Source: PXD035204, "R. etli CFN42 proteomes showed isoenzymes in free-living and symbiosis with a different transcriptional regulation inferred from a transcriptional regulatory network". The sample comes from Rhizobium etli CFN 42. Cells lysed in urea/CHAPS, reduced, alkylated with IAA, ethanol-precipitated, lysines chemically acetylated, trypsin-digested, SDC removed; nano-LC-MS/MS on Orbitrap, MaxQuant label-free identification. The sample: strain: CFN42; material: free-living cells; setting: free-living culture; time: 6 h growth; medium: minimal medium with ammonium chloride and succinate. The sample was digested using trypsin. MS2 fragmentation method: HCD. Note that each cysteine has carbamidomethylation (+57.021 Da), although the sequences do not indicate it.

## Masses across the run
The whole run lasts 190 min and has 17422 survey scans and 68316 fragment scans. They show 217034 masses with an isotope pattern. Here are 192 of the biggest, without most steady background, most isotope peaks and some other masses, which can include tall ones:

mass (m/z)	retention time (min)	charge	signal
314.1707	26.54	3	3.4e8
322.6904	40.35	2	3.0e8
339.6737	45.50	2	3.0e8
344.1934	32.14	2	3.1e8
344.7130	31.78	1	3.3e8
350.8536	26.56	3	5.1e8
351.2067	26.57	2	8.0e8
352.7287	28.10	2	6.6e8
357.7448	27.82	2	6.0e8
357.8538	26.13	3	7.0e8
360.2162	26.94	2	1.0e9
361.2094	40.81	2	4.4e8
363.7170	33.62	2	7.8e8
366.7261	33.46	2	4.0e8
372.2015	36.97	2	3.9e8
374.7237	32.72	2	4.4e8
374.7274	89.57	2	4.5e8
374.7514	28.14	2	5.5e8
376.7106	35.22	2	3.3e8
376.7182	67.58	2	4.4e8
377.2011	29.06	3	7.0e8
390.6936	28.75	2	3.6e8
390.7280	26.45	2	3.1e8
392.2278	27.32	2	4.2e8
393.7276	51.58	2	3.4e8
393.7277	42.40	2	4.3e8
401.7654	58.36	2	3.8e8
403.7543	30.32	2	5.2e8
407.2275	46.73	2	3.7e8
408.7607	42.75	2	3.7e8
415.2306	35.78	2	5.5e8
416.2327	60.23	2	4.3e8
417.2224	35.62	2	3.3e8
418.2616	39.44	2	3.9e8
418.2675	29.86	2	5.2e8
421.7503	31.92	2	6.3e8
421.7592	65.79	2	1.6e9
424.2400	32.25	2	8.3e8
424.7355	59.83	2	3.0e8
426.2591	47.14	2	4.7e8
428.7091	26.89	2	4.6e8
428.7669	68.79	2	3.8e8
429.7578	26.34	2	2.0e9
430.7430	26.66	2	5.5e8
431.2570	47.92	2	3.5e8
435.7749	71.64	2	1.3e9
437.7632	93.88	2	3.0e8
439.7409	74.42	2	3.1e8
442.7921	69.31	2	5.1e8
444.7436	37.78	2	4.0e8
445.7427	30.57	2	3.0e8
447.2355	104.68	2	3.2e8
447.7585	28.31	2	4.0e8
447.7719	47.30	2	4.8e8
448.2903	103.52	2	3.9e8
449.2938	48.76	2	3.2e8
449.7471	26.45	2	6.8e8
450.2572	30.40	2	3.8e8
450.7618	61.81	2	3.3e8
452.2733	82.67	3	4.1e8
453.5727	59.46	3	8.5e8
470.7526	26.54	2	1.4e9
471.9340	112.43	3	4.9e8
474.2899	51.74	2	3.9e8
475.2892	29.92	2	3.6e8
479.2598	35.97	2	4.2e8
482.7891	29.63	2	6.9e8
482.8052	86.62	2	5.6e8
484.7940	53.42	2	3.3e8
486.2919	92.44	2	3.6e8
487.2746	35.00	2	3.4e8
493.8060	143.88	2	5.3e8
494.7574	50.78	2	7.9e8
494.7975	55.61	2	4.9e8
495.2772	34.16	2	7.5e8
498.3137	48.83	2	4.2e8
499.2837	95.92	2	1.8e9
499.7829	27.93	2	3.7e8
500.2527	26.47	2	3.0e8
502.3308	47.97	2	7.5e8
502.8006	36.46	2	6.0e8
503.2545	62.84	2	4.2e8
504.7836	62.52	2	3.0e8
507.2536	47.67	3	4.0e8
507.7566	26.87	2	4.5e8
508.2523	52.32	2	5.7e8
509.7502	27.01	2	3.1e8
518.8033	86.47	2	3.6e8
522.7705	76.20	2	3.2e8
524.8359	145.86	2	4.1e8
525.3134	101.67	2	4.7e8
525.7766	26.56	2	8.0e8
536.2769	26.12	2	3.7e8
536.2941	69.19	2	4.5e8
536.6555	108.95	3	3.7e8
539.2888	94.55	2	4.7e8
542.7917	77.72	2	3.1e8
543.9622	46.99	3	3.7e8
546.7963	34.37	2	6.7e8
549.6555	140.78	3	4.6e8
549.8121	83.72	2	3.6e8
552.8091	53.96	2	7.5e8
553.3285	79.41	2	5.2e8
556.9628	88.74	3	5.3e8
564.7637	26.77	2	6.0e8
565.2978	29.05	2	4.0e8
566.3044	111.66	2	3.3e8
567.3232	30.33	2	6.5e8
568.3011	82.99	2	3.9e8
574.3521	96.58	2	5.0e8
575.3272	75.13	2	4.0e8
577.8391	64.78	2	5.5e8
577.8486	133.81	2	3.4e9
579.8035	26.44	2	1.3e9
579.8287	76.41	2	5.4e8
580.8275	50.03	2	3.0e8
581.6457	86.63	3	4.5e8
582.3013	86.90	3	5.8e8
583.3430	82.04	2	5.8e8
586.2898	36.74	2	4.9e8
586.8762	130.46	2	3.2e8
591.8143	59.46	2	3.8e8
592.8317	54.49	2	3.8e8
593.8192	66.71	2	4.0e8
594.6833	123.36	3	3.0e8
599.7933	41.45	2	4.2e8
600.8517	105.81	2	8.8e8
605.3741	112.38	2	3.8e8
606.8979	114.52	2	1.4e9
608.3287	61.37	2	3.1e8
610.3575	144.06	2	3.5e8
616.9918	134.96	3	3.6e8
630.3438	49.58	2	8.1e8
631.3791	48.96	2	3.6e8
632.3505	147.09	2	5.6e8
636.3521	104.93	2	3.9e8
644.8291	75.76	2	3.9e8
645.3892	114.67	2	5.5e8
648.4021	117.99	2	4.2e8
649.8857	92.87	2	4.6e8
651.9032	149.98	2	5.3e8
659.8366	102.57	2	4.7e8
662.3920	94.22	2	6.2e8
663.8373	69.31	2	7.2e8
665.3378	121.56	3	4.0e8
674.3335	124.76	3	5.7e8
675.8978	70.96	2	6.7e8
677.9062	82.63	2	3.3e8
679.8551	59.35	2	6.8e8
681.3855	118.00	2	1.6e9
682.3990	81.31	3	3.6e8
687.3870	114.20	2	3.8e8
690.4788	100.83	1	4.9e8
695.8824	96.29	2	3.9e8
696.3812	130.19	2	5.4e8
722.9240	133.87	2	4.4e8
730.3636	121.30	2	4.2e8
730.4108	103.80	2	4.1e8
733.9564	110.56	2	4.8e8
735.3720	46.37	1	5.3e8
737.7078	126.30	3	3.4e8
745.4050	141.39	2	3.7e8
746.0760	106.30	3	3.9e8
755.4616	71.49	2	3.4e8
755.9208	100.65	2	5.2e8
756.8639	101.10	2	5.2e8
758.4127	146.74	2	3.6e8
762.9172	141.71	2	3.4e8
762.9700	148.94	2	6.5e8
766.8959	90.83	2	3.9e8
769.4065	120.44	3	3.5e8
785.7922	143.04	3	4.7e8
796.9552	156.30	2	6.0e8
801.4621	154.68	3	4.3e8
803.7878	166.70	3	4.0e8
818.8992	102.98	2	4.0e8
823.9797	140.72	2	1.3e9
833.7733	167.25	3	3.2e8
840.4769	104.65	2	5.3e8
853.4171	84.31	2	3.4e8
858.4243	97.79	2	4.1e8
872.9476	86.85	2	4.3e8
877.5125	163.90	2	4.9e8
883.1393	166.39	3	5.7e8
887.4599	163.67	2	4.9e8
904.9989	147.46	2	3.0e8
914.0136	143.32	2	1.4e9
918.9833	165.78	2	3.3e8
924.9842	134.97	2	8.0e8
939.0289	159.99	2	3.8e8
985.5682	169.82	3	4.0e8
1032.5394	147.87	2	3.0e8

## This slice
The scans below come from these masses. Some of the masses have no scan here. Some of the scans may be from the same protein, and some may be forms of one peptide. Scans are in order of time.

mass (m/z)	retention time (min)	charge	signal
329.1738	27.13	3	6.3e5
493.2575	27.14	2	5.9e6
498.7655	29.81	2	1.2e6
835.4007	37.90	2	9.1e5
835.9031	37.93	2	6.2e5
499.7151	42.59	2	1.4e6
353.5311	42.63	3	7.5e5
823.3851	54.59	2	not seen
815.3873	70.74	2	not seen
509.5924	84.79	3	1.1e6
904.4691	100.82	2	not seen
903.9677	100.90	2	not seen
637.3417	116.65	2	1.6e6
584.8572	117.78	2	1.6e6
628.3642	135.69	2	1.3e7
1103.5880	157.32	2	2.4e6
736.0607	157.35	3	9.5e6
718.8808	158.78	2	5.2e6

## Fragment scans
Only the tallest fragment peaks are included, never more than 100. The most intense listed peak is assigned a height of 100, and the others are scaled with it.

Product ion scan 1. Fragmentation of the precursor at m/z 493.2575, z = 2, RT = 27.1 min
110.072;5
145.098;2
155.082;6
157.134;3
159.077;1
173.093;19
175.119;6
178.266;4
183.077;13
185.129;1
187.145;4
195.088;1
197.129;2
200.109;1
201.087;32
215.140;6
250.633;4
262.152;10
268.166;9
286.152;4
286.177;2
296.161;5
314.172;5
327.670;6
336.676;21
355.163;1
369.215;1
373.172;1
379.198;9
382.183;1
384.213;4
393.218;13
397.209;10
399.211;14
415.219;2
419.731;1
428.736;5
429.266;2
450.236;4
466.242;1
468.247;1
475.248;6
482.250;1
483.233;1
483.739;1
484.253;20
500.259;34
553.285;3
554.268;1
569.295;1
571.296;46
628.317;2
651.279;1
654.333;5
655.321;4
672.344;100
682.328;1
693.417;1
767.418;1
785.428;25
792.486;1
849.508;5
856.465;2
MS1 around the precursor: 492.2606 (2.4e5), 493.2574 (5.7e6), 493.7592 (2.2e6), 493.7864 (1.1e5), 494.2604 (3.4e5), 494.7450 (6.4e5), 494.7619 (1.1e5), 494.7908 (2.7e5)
Assignments: {"immonium H": 110.07, "internal-AI-CO": 157.13, "a2+": 173.09, "y1+": 175.12, "b2-H2O+": 183.08, "internal-AI": 185.13, "internal-IT-CO": 187.15, "internal-IT-H2O": 197.13, "b2+": 201.09, "internal-IT": 215.14, "y4++": 250.63, "y2+": 262.15, "y5++": 286.15, "a3+": 286.18, "b3-H2O+": 296.16, "b3+": 314.17, "y6-H2O++": 327.67, "y6++": 336.68, "y3-NH3+": 382.18, "y7-H2O++": 384.21, "y7++": 393.22, "b4-H2O+": 397.21, "y3+": 399.21, "b4+": 415.22, "y8-H2O++": 419.73, "y8++": 428.74, "b5-H2O+": 468.25, "y4-H2O+": 482.25, "y4-NH3+": 483.23, "precursor-H2O++": 484.25, "y4+": 500.26, "y5-H2O+": 553.29, "y5-NH3+": 554.27, "b6-H2O+": 569.30, "y5+": 571.30, "y6-H2O+": 654.33, "y6-NH3+": 655.32, "y6+": 672.34, "y7-H2O+": 767.42, "y7+": 785.43, "y8+": 856.47}
First choice: EAITATHSR - 0.99

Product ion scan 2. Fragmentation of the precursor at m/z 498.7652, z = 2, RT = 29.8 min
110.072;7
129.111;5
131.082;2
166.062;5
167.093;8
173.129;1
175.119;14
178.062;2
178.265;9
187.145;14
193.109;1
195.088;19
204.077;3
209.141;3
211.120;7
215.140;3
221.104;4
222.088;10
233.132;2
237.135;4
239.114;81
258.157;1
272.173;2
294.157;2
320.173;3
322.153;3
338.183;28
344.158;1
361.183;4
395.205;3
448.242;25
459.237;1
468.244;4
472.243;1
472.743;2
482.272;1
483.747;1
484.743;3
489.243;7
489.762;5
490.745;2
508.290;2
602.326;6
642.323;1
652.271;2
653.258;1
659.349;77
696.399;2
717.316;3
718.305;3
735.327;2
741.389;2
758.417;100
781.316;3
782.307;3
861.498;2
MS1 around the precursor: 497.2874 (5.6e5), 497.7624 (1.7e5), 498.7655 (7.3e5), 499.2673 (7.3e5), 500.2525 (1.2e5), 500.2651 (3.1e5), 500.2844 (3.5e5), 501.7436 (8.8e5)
Assignments: {"immonium H": 110.07, "y1+": 175.12, "internal-HV-CO": 209.14, "a2+": 211.12, "b2-H2O+": 221.10, "internal-HV": 237.14, "b2+": 239.11, "internal-HVG": 294.16, "b3-H2O+": 320.17, "b3+": 338.18, "y3-NH3+": 344.16, "y3+": 361.18, "b4+": 395.21, "y8++": 448.24, "y4+": 489.24, "precursor-H2O++": 489.76, "b5+": 508.29, "y5+": 602.33, "y6-NH3+": 642.32, "y6+": 659.35, "y7-NH3+": 741.39, "y7+": 758.42}
First choice: THVGIQGER - 0.99

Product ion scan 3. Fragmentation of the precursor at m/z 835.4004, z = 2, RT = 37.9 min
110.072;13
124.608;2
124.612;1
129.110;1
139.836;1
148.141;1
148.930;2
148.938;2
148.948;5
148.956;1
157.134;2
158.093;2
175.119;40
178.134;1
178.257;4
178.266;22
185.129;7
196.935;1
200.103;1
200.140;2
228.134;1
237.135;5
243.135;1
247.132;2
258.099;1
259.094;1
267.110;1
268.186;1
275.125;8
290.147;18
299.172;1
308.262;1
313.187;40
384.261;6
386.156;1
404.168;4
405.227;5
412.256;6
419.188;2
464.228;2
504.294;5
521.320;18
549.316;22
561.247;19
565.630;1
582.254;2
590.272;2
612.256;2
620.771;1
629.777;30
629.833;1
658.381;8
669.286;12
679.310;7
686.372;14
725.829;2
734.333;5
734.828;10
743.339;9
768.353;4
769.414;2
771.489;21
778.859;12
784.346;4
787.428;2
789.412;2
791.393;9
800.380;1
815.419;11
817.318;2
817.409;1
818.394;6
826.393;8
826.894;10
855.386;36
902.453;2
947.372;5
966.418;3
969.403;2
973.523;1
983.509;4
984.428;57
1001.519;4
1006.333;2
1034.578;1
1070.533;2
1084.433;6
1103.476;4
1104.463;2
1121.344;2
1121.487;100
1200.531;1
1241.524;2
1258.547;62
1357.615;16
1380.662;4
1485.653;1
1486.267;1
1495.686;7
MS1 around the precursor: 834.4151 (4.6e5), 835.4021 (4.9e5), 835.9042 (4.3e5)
Assignments: {"immonium H": 110.07, "a2+": 157.13, "y1-NH3+": 158.09, "y1+": 175.12, "b2+": 185.13, "internal-AQ": 200.10, "internal-QV-CO": 200.14, "internal-QV": 228.13, "internal-VH": 237.14, "internal-HH-CO": 247.13, "internal-HE": 267.11, "internal-HH": 275.13, "y2+": 290.15, "internal-AQV": 299.17, "b3+": 313.19, "a4+": 384.26, "internal-HHE-H2O": 386.16, "internal-HHE": 404.17, "b4+": 412.26, "y3+": 419.19, "a5+": 521.32, "b5+": 549.32, "y9++": 561.25, "y4+": 582.25, "y10-H2O++": 620.77, "y10++": 629.78, "a6+": 658.38, "y5+": 669.29, "y11++": 679.31, "b6+": 686.37, "y12-H2O++": 734.33, "y12-NH3++": 734.83, "y12++": 743.34, "y6+": 768.35, "y13++": 778.86, "b7+": 815.42, "precursor-H2O++": 826.39, "precursor-NH3++": 826.89, "y7+": 855.39, "b8+": 902.45, "y8-H2O+": 966.42, "a9+": 973.52, "b9-H2O+": 983.51, "y8+": 984.43, "b9+": 1001.52, "b10-H2O+": 1070.53, "y9-H2O+": 1103.48, "y9-NH3+": 1104.46, "y9+": 1121.49, "y10-NH3+": 1241.52, "y10+": 1258.55, "y11+": 1357.62, "b12+": 1380.66, "b13+": 1495.69}
First choice: LAQVHHESVSYEDR - 0.99

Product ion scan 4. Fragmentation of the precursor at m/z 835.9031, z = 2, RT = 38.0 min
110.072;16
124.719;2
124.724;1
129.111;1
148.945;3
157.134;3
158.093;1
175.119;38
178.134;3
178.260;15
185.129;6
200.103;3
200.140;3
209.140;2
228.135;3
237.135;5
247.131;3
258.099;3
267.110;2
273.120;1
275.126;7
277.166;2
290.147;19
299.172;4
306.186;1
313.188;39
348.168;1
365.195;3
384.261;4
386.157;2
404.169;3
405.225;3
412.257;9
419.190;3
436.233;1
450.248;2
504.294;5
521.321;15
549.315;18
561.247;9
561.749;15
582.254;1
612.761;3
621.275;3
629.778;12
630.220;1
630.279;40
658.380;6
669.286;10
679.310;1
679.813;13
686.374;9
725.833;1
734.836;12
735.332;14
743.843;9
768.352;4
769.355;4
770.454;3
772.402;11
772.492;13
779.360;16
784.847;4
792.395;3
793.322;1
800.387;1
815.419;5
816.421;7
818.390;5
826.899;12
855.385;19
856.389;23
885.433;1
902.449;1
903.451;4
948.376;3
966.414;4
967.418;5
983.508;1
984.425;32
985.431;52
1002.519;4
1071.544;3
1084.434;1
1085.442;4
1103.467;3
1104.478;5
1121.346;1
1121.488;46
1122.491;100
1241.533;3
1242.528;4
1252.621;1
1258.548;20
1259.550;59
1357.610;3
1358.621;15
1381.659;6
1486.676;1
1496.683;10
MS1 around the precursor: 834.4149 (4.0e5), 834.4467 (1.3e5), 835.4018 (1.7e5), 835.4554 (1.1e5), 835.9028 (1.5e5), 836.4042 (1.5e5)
Assignments: {"immonium H": 110.07, "a2+": 157.13, "y1-NH3+": 158.09, "y1+": 175.12, "b2+": 185.13, "y2-NH3+": 273.12, "y2+": 290.15, "internal-AQV": 299.17, "b3+": 313.19, "internal-QVH": 365.20, "a4+": 384.26, "internal-HHE-H2O": 386.16, "internal-HHE": 404.17, "b4+": 412.26, "y3+": 419.19, "internal-AQVH": 436.23, "a5+": 521.32, "b5+": 549.32, "y9++": 561.25, "y9++ iso1": 561.75, "y4+": 582.25, "y10++": 629.78, "y10++ iso1": 630.28, "a6+": 658.38, "y5+": 669.29, "y11++": 679.31, "y11++ iso1": 679.81, "b6+": 686.37, "y6+": 768.35, "y6+ iso1": 769.36, "b7+": 815.42, "b7+ iso1": 816.42, "y7+": 855.39, "y7+ iso1": 856.39, "b8+": 902.45, "b8+ iso1": 903.45, "y8-H2O+": 966.41, "y8-H2O+ iso1": 967.42, "b9-H2O+": 983.51, "y8+": 984.43, "y8+ iso1": 985.43, "y9+": 1121.49, "y9+ iso1": 1122.49, "y10+": 1258.55, "y10+ iso1": 1259.55, "y11+": 1357.61, "y11+ iso1": 1358.62}
First choice: LAQVHHESVSYEDR via the M+1 peak - 0.99

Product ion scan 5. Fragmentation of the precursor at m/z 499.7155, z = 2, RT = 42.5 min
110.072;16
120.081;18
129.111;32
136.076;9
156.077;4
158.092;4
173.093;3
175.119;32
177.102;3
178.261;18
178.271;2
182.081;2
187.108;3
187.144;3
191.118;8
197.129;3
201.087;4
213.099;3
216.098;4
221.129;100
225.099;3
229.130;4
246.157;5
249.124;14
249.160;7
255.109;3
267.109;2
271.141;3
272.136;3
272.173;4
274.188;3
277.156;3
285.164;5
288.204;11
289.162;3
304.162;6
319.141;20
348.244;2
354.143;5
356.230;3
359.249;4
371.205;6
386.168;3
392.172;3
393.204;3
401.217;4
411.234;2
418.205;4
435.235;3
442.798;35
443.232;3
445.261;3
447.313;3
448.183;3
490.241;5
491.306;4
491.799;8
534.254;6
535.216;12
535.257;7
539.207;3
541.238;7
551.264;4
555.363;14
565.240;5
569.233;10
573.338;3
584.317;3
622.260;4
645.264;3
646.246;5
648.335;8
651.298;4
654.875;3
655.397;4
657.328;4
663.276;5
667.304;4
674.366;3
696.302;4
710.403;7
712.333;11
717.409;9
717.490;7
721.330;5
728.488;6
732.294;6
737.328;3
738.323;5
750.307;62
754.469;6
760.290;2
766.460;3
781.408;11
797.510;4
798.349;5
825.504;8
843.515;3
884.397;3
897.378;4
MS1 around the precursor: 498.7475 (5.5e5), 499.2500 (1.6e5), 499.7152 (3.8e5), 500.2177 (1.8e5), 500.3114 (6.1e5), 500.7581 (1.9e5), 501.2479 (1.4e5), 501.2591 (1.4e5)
Assignments: {"immonium H": 110.07, "immonium F": 120.08, "immonium Y": 136.08, "y1+": 182.08, "a2+": 221.13, "b2+": 249.12, "y2+": 319.14, "internal-SEH": 354.14, "y3+": 448.18, "y4+": 535.22, "y5-H2O+": 645.26, "y5-NH3+": 646.25, "y5+": 663.28, "y6-H2O+": 732.29, "y6+": 750.31, "y7+": 897.38}
First choice: TFSQSEHY - 0.99

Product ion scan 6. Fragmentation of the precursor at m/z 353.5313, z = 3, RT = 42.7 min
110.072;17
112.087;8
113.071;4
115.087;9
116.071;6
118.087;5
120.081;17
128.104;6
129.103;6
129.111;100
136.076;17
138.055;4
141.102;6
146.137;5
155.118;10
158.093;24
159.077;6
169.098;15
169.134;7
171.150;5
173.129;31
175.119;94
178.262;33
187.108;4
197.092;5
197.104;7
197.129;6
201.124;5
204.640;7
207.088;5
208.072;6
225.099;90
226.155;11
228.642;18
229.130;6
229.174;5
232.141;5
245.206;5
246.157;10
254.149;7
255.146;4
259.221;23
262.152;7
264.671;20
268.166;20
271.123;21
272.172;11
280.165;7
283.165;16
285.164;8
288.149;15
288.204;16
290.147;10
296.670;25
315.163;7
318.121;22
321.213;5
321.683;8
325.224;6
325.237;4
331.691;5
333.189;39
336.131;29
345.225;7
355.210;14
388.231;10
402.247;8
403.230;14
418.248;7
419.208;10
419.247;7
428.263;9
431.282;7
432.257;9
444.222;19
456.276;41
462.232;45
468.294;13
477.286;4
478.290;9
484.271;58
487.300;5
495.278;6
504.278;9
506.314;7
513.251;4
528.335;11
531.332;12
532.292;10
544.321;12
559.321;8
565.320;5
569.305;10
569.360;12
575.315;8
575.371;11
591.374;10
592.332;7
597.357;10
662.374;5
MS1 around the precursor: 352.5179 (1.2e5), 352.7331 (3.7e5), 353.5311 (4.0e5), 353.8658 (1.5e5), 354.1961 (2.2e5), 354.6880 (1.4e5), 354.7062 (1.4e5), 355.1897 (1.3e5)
Assignments: {"immonium R-NH3": 112.09, "y1-NH3+": 158.09, "y1+": 175.12, "y2-NH3+": 229.13, "y2+": 246.16, "b2-NH3+": 271.12, "b2+": 288.15, "y3+": 333.19, "y4-H2O+": 444.22, "a4+": 456.28, "y4+": 462.23, "b4+": 484.27, "a5+": 569.36, "y5+": 575.32, "b5+": 597.36}
First choice: MRPVLESAR - 0.98

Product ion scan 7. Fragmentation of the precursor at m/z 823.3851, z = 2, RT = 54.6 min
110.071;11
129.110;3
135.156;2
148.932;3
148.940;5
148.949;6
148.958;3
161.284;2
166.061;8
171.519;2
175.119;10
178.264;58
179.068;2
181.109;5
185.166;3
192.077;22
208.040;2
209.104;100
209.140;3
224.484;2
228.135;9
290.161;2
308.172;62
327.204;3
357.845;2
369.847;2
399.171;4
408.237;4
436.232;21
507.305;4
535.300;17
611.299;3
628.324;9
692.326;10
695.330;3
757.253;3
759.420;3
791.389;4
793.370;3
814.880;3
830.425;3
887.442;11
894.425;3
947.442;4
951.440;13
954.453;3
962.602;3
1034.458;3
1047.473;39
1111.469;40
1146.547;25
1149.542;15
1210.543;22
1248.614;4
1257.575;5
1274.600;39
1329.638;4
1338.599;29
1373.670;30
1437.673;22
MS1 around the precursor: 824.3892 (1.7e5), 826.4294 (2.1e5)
Assignments: {"immonium H": 110.07, "y1+": 175.12, "a2+": 181.11, "b2+": 209.10, "internal-VQ": 228.14, "b3-H2O+": 290.16, "b3+": 308.17, "internal-VQV": 327.20, "a4+": 408.24, "b4+": 436.23, "a5+": 507.31, "b5+": 535.30, "y5-CH4SO+": 628.32, "y5+": 692.33, "b6+": 695.33, "precursor-CH4SO++": 791.39, "y6+": 793.37, "precursor-NH3++": 814.88, "y7-CH4SO+": 830.43, "y8-CH4SO+": 887.44, "y7+": 894.43, "y8+": 951.44, "b9+": 954.45, "y9-CH4SO+": 1047.47, "y9+": 1111.47, "y10-CH4SO+": 1146.55, "y10+": 1210.54, "y11-CH4SO+": 1274.60, "y11+": 1338.60, "y12-CH4SO+": 1373.67, "y12+": 1437.67}
First choice: AHVQVCGTTPCM(ox)LR - 0.99

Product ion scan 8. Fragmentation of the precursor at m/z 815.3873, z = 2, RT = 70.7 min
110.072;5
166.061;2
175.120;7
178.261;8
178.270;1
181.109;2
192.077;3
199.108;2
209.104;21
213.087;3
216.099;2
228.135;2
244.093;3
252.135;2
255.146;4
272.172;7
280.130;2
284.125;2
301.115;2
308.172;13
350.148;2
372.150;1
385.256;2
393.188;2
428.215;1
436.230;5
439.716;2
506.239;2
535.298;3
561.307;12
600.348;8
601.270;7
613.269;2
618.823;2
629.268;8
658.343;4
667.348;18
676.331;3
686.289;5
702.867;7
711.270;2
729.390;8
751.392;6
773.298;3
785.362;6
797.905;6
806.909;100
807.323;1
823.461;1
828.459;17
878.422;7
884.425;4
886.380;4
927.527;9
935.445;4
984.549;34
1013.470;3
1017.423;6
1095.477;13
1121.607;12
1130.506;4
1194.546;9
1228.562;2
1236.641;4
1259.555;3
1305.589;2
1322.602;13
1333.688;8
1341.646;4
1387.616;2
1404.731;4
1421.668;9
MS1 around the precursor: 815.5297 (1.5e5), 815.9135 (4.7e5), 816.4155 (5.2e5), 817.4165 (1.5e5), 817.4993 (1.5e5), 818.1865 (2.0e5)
Against scan 7, this peptide measures about 16.00 Da lighter. The peaks in common include scan 7's b2+, b3+, b4+, b5+ and y1+. Shifted by that mass: scan 7's y5+ to 676.33, y7+ to 878.42, y8+ to 935.45, y9+ to 1095.48, y10+ to 1194.55.
Assignments: {"immonium H": 110.07, "y1+": 175.12, "a2+": 181.11, "b2+": 209.10, "b3+": 308.17, "b4+": 436.23, "y7++": 439.72, "b5+": 535.30, "y5+": 676.33, "y7+": 878.42, "y8+": 935.45, "y9+": 1095.48, "y10+": 1194.55, "y11-NH3+": 1305.59, "y11+": 1322.60, "y12+": 1421.67}
First choice: AHVQVCGTTPCMLR - 0.99

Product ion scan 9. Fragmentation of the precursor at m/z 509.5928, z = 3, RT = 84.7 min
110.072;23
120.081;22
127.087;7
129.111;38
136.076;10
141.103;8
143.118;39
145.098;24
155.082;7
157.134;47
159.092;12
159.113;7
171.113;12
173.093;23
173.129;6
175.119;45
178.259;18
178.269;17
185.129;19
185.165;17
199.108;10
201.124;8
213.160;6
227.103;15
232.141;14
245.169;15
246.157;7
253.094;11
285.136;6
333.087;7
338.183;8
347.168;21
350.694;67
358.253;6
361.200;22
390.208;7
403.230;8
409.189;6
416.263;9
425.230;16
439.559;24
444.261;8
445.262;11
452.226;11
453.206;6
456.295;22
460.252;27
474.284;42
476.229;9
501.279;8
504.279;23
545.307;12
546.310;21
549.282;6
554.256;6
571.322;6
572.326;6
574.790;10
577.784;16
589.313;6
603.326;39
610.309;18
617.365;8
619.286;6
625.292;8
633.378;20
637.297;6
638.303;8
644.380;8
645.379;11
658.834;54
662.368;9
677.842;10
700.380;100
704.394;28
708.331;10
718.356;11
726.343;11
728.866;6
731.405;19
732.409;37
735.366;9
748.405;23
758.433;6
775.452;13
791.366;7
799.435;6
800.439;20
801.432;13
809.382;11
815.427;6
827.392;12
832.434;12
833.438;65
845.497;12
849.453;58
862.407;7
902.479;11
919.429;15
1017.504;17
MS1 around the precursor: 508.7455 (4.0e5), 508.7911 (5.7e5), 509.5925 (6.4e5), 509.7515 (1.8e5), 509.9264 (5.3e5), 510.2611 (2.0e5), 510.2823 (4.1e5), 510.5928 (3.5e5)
Assignments: {"immonium H": 110.07, "a2+": 145.10, "b2-H2O+": 155.08, "immonium W": 159.09, "b2+": 173.09, "y1+": 175.12, "internal-SLH": 338.18, "y5++": 350.69, "y2+": 361.20, "y3+": 474.28, "b11-H2O++": 574.79, "y9++": 577.78, "y4+": 603.33, "b6+": 625.29, "y11++": 677.84, "y5+": 700.38, "b7-H2O+": 708.33, "b7+": 726.34, "y6+": 801.43, "b8-H2O+": 809.38, "b8+": 827.39, "y7+": 902.48, "y8+": 1017.50}
First choice: ATSLHDTTPEIWR - 0.99

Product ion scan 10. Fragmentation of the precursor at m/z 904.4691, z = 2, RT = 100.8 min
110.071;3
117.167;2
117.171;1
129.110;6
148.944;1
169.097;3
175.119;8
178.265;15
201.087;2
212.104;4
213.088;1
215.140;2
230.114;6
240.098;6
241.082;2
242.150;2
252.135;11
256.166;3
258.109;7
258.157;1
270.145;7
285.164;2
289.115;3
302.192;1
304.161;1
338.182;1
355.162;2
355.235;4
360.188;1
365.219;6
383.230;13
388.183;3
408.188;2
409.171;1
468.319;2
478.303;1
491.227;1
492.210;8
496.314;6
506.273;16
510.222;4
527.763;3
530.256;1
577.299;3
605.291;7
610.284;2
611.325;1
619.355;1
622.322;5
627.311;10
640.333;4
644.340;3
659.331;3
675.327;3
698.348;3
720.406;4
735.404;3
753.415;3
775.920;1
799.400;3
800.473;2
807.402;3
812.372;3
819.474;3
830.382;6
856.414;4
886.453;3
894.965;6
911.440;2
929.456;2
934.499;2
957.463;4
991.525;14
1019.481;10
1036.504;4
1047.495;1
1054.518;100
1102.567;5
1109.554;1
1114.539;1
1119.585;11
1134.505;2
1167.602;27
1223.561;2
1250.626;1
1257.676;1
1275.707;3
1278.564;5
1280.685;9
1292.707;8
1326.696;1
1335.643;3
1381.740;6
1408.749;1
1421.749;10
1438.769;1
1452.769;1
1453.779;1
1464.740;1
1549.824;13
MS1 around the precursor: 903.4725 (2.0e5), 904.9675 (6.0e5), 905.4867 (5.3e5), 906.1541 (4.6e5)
Assignments: {"internal-PA": 169.10, "internal-TI": 215.14, "a2+": 230.11, "b2-H2O+": 240.10, "b2-NH3+": 241.08, "internal-PAT-H2O": 252.14, "b2+": 258.11, "internal-PAT": 270.15, "y2+": 304.16, "b3+": 355.16, "internal-PATI": 383.23, "b4-H2O+": 408.19, "b4-NH3+": 409.17, "internal-PATII": 496.31, "b5-NH3+": 510.22, "y10++": 527.76, "y4+": 530.26, "y5-NH3+": 610.28, "b6-H2O+": 622.32, "y5+": 627.31, "b6+": 640.33, "y6+": 698.35, "b7-H2O+": 735.40, "b7+": 753.42, "y7+": 799.40, "y8+": 856.41, "precursor-H2O++": 894.97, "y9+": 957.46, "y10-H2O+": 1036.50, "y10+": 1054.52, "y11+": 1167.60, "y12+": 1280.69, "y13+": 1381.74, "y14+": 1452.77, "y14+ iso1": 1453.78, "y15+": 1549.82}
First choice: QEPATIIPTGTAPPERE via the M+1 peak - 0.99

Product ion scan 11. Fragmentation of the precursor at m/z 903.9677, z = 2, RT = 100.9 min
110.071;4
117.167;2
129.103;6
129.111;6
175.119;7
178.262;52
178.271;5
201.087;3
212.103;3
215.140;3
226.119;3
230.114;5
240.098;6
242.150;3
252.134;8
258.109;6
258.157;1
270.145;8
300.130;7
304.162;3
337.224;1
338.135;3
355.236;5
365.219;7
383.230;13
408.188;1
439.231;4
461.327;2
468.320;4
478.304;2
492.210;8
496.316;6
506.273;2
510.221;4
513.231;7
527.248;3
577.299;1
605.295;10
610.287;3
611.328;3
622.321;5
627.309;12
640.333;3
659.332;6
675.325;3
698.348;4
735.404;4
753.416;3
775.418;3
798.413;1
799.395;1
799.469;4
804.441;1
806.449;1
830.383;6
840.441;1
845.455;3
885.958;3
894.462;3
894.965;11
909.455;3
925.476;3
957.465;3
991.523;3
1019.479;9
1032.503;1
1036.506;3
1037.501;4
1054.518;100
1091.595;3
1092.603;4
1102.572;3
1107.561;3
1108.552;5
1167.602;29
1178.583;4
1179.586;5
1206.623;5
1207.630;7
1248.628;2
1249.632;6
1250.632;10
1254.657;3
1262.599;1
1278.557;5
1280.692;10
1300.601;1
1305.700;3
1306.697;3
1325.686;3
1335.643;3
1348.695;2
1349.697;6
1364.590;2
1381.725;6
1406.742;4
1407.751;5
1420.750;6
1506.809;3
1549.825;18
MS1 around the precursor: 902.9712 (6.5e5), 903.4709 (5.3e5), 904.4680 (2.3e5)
Assignments: {"internal-TI": 215.14, "a2+": 230.11, "b2-H2O+": 240.10, "internal-PAT-H2O": 252.13, "b2+": 258.11, "internal-PAT": 270.15, "y2+": 304.16, "b3-NH3+": 338.14, "internal-PATI": 383.23, "b4-H2O+": 408.19, "internal-PATII": 496.32, "b5-NH3+": 510.22, "y4-NH3+": 513.23, "b5+": 527.25, "y5-NH3+": 610.29, "b6-H2O+": 622.32, "y5+": 627.31, "b6+": 640.33, "y6+": 698.35, "b7-H2O+": 735.40, "b7+": 753.42, "y15++": 775.42, "y7+": 799.40, "precursor-H2O++": 894.97, "y9+": 957.47, "y10-H2O+": 1036.51, "y10-NH3+": 1037.50, "y10+": 1054.52, "y11+": 1167.60, "y12+": 1280.69, "y13+": 1381.73, "y15+": 1549.83}
First choice: QEPATIIPTGTAPPERE - 0.99

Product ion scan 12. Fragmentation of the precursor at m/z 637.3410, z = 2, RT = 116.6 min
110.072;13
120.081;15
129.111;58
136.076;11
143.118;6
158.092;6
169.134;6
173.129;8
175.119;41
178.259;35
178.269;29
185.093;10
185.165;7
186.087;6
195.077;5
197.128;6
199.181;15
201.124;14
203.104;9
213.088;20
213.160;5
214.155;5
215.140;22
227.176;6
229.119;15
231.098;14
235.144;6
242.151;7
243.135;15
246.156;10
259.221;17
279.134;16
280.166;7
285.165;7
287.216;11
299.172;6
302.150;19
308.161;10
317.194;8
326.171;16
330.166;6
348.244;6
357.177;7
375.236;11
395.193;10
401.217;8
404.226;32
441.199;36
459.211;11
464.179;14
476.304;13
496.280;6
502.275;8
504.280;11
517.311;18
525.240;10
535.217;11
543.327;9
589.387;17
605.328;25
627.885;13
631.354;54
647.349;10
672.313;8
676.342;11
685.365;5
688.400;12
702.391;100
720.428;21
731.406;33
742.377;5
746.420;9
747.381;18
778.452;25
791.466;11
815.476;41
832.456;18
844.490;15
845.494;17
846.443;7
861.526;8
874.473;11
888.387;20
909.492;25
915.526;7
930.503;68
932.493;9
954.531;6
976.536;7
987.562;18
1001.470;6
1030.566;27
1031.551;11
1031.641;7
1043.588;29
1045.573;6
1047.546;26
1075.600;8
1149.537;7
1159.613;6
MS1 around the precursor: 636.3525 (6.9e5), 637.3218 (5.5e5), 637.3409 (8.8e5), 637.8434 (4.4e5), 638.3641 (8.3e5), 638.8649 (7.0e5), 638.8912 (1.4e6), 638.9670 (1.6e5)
Assignments: {"y1-NH3+": 158.09, "y1+": 175.12, "a2+": 203.10, "b2-H2O+": 213.09, "b2+": 231.10, "y2+": 246.16, "internal-LAN": 299.17, "y3+": 317.19, "b3-H2O+": 326.17, "internal-TLD": 330.17, "y4+": 404.23, "b4-H2O+": 441.20, "b4+": 459.21, "y5+": 517.31, "y6+": 631.35, "y7-NH3+": 685.37, "y7+": 702.39, "y8+": 815.48, "y9+": 930.50, "y10+": 1043.59}
First choice: ETLDLANLSAAR - 0.99

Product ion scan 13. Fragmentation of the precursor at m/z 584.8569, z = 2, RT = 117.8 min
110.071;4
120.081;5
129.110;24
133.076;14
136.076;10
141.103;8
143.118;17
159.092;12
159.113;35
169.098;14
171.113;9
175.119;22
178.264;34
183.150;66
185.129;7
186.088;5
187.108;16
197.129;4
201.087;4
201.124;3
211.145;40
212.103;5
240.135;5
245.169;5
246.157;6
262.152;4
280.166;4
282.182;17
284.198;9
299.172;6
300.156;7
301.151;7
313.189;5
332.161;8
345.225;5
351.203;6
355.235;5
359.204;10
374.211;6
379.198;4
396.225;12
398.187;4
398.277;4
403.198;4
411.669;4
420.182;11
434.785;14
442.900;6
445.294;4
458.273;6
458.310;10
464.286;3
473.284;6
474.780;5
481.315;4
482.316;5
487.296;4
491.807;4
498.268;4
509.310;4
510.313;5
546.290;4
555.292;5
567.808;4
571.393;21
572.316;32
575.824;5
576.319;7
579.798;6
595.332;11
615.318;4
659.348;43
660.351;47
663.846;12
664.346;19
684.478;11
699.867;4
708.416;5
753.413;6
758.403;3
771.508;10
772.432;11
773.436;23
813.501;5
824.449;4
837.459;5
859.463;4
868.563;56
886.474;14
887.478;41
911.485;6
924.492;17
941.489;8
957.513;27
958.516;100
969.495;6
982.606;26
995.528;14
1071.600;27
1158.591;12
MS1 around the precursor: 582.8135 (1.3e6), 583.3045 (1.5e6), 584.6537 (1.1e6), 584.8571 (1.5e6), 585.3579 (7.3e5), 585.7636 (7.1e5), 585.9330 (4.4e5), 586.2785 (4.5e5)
Assignments: {"a2+": 159.11, "b2-H2O+": 169.10, "y1+": 175.12, "b2+": 187.11, "y2+": 246.16, "b3+": 301.15, "y3+": 345.23, "y8++": 434.79, "y4+": 458.31, "y9++": 491.81, "y5+": 571.39, "y6+": 684.48, "y7+": 771.51, "y8+": 868.56, "y9+": 982.61}
First choice: SVNPSILIVAR - 0.99
Probably mixed in: GLLAAPAYASEIHVSPR/3 at m/z 584.65, with b2+ 171.11, b3+ 284.20, b4+ 355.24, y3+ 359.20, y4+ 458.27, y5+ 595.33, y6+ 708.42, y7+ 837.46, y8+ 924.49, y9+ 995.53, y10+ 1158.59

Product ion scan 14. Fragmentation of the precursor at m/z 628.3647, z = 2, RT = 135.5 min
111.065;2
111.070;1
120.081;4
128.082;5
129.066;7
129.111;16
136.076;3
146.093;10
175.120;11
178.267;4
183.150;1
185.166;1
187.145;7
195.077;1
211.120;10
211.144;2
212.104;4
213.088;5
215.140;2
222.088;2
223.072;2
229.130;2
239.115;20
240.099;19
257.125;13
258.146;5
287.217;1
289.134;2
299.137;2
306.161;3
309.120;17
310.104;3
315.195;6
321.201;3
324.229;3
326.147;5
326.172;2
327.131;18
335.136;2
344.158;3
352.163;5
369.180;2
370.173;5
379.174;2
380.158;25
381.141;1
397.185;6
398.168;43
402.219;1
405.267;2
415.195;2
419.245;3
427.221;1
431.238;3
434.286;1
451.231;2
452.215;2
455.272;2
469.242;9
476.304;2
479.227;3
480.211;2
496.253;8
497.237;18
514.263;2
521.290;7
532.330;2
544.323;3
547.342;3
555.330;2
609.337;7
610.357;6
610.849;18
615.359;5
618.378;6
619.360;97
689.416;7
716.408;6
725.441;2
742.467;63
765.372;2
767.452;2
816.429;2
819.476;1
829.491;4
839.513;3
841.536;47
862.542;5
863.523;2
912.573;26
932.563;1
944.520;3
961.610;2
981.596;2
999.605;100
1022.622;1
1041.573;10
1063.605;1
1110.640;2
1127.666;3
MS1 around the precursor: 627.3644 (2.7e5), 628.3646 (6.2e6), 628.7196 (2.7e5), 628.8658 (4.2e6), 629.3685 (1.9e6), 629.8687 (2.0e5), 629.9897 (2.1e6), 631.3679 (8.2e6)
Assignments: {"y1+": 175.12, "internal-IP-CO": 183.15, "internal-IP": 211.14, "a2+": 229.13, "b2-H2O+": 239.12, "b2-NH3+": 240.10, "b2+": 257.13, "internal-SAV": 258.15, "y2-NH3+": 289.13, "y2+": 306.16, "y5++": 315.20, "internal-IPL": 324.23, "b3-H2O+": 326.15, "b3-NH3+": 327.13, "b3+": 344.16, "b4-H2O+": 397.19, "b4-NH3+": 398.17, "y3-NH3+": 402.22, "b4+": 415.20, "y3+": 419.25, "internal-PLLM": 455.27, "b5-H2O+": 496.25, "b5-NH3+": 497.24, "b5+": 514.26, "y4+": 532.33, "y10-H2O++": 555.33, "b6-H2O+": 609.34, "precursor-H2O++": 619.36, "y6-NH3+": 725.44, "y6+": 742.47, "b8-H2O+": 819.48, "y7+": 841.54, "y8+": 912.57, "b9-H2O+": 932.56, "y9-H2O+": 981.60, "y9+": 999.61, "b10-H2O+": 1063.61, "y10-NH3+": 1110.64, "y10+": 1127.67}
First choice: QQSAVIPLLMR - 0.99

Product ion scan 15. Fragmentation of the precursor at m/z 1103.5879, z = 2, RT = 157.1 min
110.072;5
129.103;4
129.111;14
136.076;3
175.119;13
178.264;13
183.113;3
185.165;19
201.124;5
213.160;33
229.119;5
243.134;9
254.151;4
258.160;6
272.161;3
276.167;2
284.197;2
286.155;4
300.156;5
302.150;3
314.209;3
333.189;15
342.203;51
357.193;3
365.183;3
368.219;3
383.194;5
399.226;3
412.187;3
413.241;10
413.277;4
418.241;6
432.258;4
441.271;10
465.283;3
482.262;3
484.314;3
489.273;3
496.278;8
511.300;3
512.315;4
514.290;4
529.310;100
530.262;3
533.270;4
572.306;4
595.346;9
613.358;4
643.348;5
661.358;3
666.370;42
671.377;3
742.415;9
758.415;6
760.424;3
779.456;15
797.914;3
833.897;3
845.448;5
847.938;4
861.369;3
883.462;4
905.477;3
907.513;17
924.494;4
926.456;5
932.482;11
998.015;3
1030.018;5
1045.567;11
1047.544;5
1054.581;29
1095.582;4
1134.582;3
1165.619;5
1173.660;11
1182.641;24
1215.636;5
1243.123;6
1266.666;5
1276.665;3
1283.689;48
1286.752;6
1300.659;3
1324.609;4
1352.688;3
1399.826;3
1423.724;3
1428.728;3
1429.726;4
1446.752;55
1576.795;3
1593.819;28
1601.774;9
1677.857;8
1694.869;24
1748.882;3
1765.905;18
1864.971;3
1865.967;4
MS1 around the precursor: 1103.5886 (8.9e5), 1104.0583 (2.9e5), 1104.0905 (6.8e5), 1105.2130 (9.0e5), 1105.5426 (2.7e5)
Assignments: {"immonium H": 110.07, "immonium Y": 136.08, "y1+": 175.12, "a2+": 185.17, "internal-EV-CO": 201.12, "b2+": 213.16, "internal-EV": 229.12, "internal-LE": 243.13, "internal-PVG": 254.15, "internal-VAT": 272.16, "y2+": 276.17, "internal-EVA": 300.16, "a3+": 314.21, "y3+": 333.19, "b3+": 342.20, "internal-TFY": 412.19, "internal-LEVA": 413.24, "a4+": 413.28, "y4+": 432.26, "b4+": 441.27, "y5-H2O+": 511.30, "y5+": 529.31, "b6-H2O+": 595.35, "b6+": 613.36, "y6+": 666.37, "b7-H2O+": 742.42, "b7+": 760.42, "y7+": 779.46, "y14++": 847.94, "y15++": 883.46, "b8-H2O+": 905.48, "y8+": 907.51, "y9+": 1054.58, "b10-H2O+": 1134.58, "y10-NH3+": 1165.62, "y10+": 1182.64, "y11-NH3+": 1266.67, "y11+": 1283.69, "y12-NH3+": 1429.73, "y12+": 1446.75, "y13-NH3+": 1576.80, "y13+": 1593.82, "b14+": 1677.86, "y14+": 1694.87, "y15-NH3+": 1748.88, "y15+": 1765.91, "y16+": 1864.97, "y16+ iso1": 1865.97}
First choice: VLEVATFYTQFQLHPVGTR - 0.99

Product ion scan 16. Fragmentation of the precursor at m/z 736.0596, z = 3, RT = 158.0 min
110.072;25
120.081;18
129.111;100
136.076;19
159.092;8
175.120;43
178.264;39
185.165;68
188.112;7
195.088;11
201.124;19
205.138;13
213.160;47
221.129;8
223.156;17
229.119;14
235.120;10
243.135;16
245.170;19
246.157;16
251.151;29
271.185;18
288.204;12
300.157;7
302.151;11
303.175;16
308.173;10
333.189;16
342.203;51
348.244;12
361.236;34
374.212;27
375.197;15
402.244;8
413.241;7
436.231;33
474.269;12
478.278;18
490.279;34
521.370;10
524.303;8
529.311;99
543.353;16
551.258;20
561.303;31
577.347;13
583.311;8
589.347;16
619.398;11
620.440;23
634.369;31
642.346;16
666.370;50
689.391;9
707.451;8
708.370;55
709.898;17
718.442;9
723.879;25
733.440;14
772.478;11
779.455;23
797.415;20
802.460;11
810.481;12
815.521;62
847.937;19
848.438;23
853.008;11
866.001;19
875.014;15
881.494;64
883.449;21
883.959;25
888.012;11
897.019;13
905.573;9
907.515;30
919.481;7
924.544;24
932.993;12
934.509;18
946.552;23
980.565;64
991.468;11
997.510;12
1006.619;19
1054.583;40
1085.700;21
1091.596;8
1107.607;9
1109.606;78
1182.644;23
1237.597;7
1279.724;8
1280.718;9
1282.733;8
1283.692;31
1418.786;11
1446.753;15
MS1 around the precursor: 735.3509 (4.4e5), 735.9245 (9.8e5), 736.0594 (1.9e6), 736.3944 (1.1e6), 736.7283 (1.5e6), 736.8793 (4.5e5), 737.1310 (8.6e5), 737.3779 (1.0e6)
The same neutral mass as scan 15, in a different charge state. Recurring here: scan 15's y7+, y8+, y9+, y10+, y11+, y12+, y14++ and y15++.
Assignments: {"immonium H": 110.07, "immonium F": 120.08, "immonium Y": 136.08, "y1+": 175.12, "a2+": 185.17, "b2+": 213.16, "internal-EVA": 300.16, "y3+": 333.19, "b3+": 342.20, "internal-LEVA": 413.24, "y5+": 529.31, "y10-NH3++": 583.31, "y11++": 642.35, "y6+": 666.37, "y12++": 723.88, "y7+": 779.46, "y13++": 797.42, "y14++": 847.94, "y14++ iso1": 848.44, "y15++": 883.45, "y8+": 907.52, "y16++": 932.99, "y17++": 997.51, "y9+": 1054.58, "y10+": 1182.64, "y11+": 1283.69, "y12+": 1446.75}
First choice: VLEVATFYTQFQLHPVGTR - 0.99

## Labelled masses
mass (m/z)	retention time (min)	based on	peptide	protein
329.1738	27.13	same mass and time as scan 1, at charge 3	EAITATHSR	matR
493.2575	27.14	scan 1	EAITATHSR	matR
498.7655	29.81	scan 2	THVGIQGER	matR
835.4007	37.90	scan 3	LAQVHHESVSYEDR	Potassium-efflux system protein (Q2KCI7)
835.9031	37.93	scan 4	LAQVHHESVSYEDR via the M+1 peak	Potassium-efflux system protein (Q2KCI7)
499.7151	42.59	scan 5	TFSQSEHY	Probable oxidoreductase protein (Q2K125)
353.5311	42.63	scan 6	MRPVLESAR	Potassium-efflux system protein (Q2KCI7)
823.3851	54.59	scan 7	AHVQVCGTTPCM(ox)LR	nuoE1
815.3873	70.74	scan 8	AHVQVCGTTPCMLR	nuoE1
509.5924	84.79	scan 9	ATSLHDTTPEIWR	Probable oxidoreductase protein (Q2K125)
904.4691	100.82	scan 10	QEPATIIPTGTAPPERE via the M+1 peak	Potassium-efflux system protein (Q2KCI7)
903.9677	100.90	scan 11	QEPATIIPTGTAPPERE	Potassium-efflux system protein (Q2KCI7)
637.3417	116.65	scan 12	ETLDLANLSAAR	Potassium-efflux system protein (Q2KCI7)
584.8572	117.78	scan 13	SVNPSILIVAR	Potassium-efflux system protein (Q2KCI7)
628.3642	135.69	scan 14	QQSAVIPLLMR	nuoE1
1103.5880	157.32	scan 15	VLEVATFYTQFQLHPVGTR	nuoE1
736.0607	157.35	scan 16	VLEVATFYTQFQLHPVGTR	nuoE1
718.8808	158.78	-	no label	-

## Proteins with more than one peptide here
- Scans 1 and 2: 2 peptides of Transcriptional regulator (Activator) protein, AsnC/GntR family (matR, Q2KBQ6). These scans cover residues 103-111 and 197-205 of its 216 residues.
- Scans 3, 4, 6, 10, 11, 12 and 13: 5 peptides of Potassium-efflux system protein (RHE_CH00633, Q2KCI7). These scans cover residues 403-411, 500-511, 532-542 and 575-605 of its 605 residues.
- Scans 5 and 9: 2 peptides of Probable oxidoreductase protein (RHE_PE00386, Q2K125). These scans cover residues 91-103 and 251-258 of its 258 residues.
- Scans 7, 8, 14, 15 and 16: 3 peptides of NADH-ubiquinone oxidoreductase chain E protein (nuoE1, Q2K9S9). These scans cover residues 38-48 and 75-107 of its 385 residues.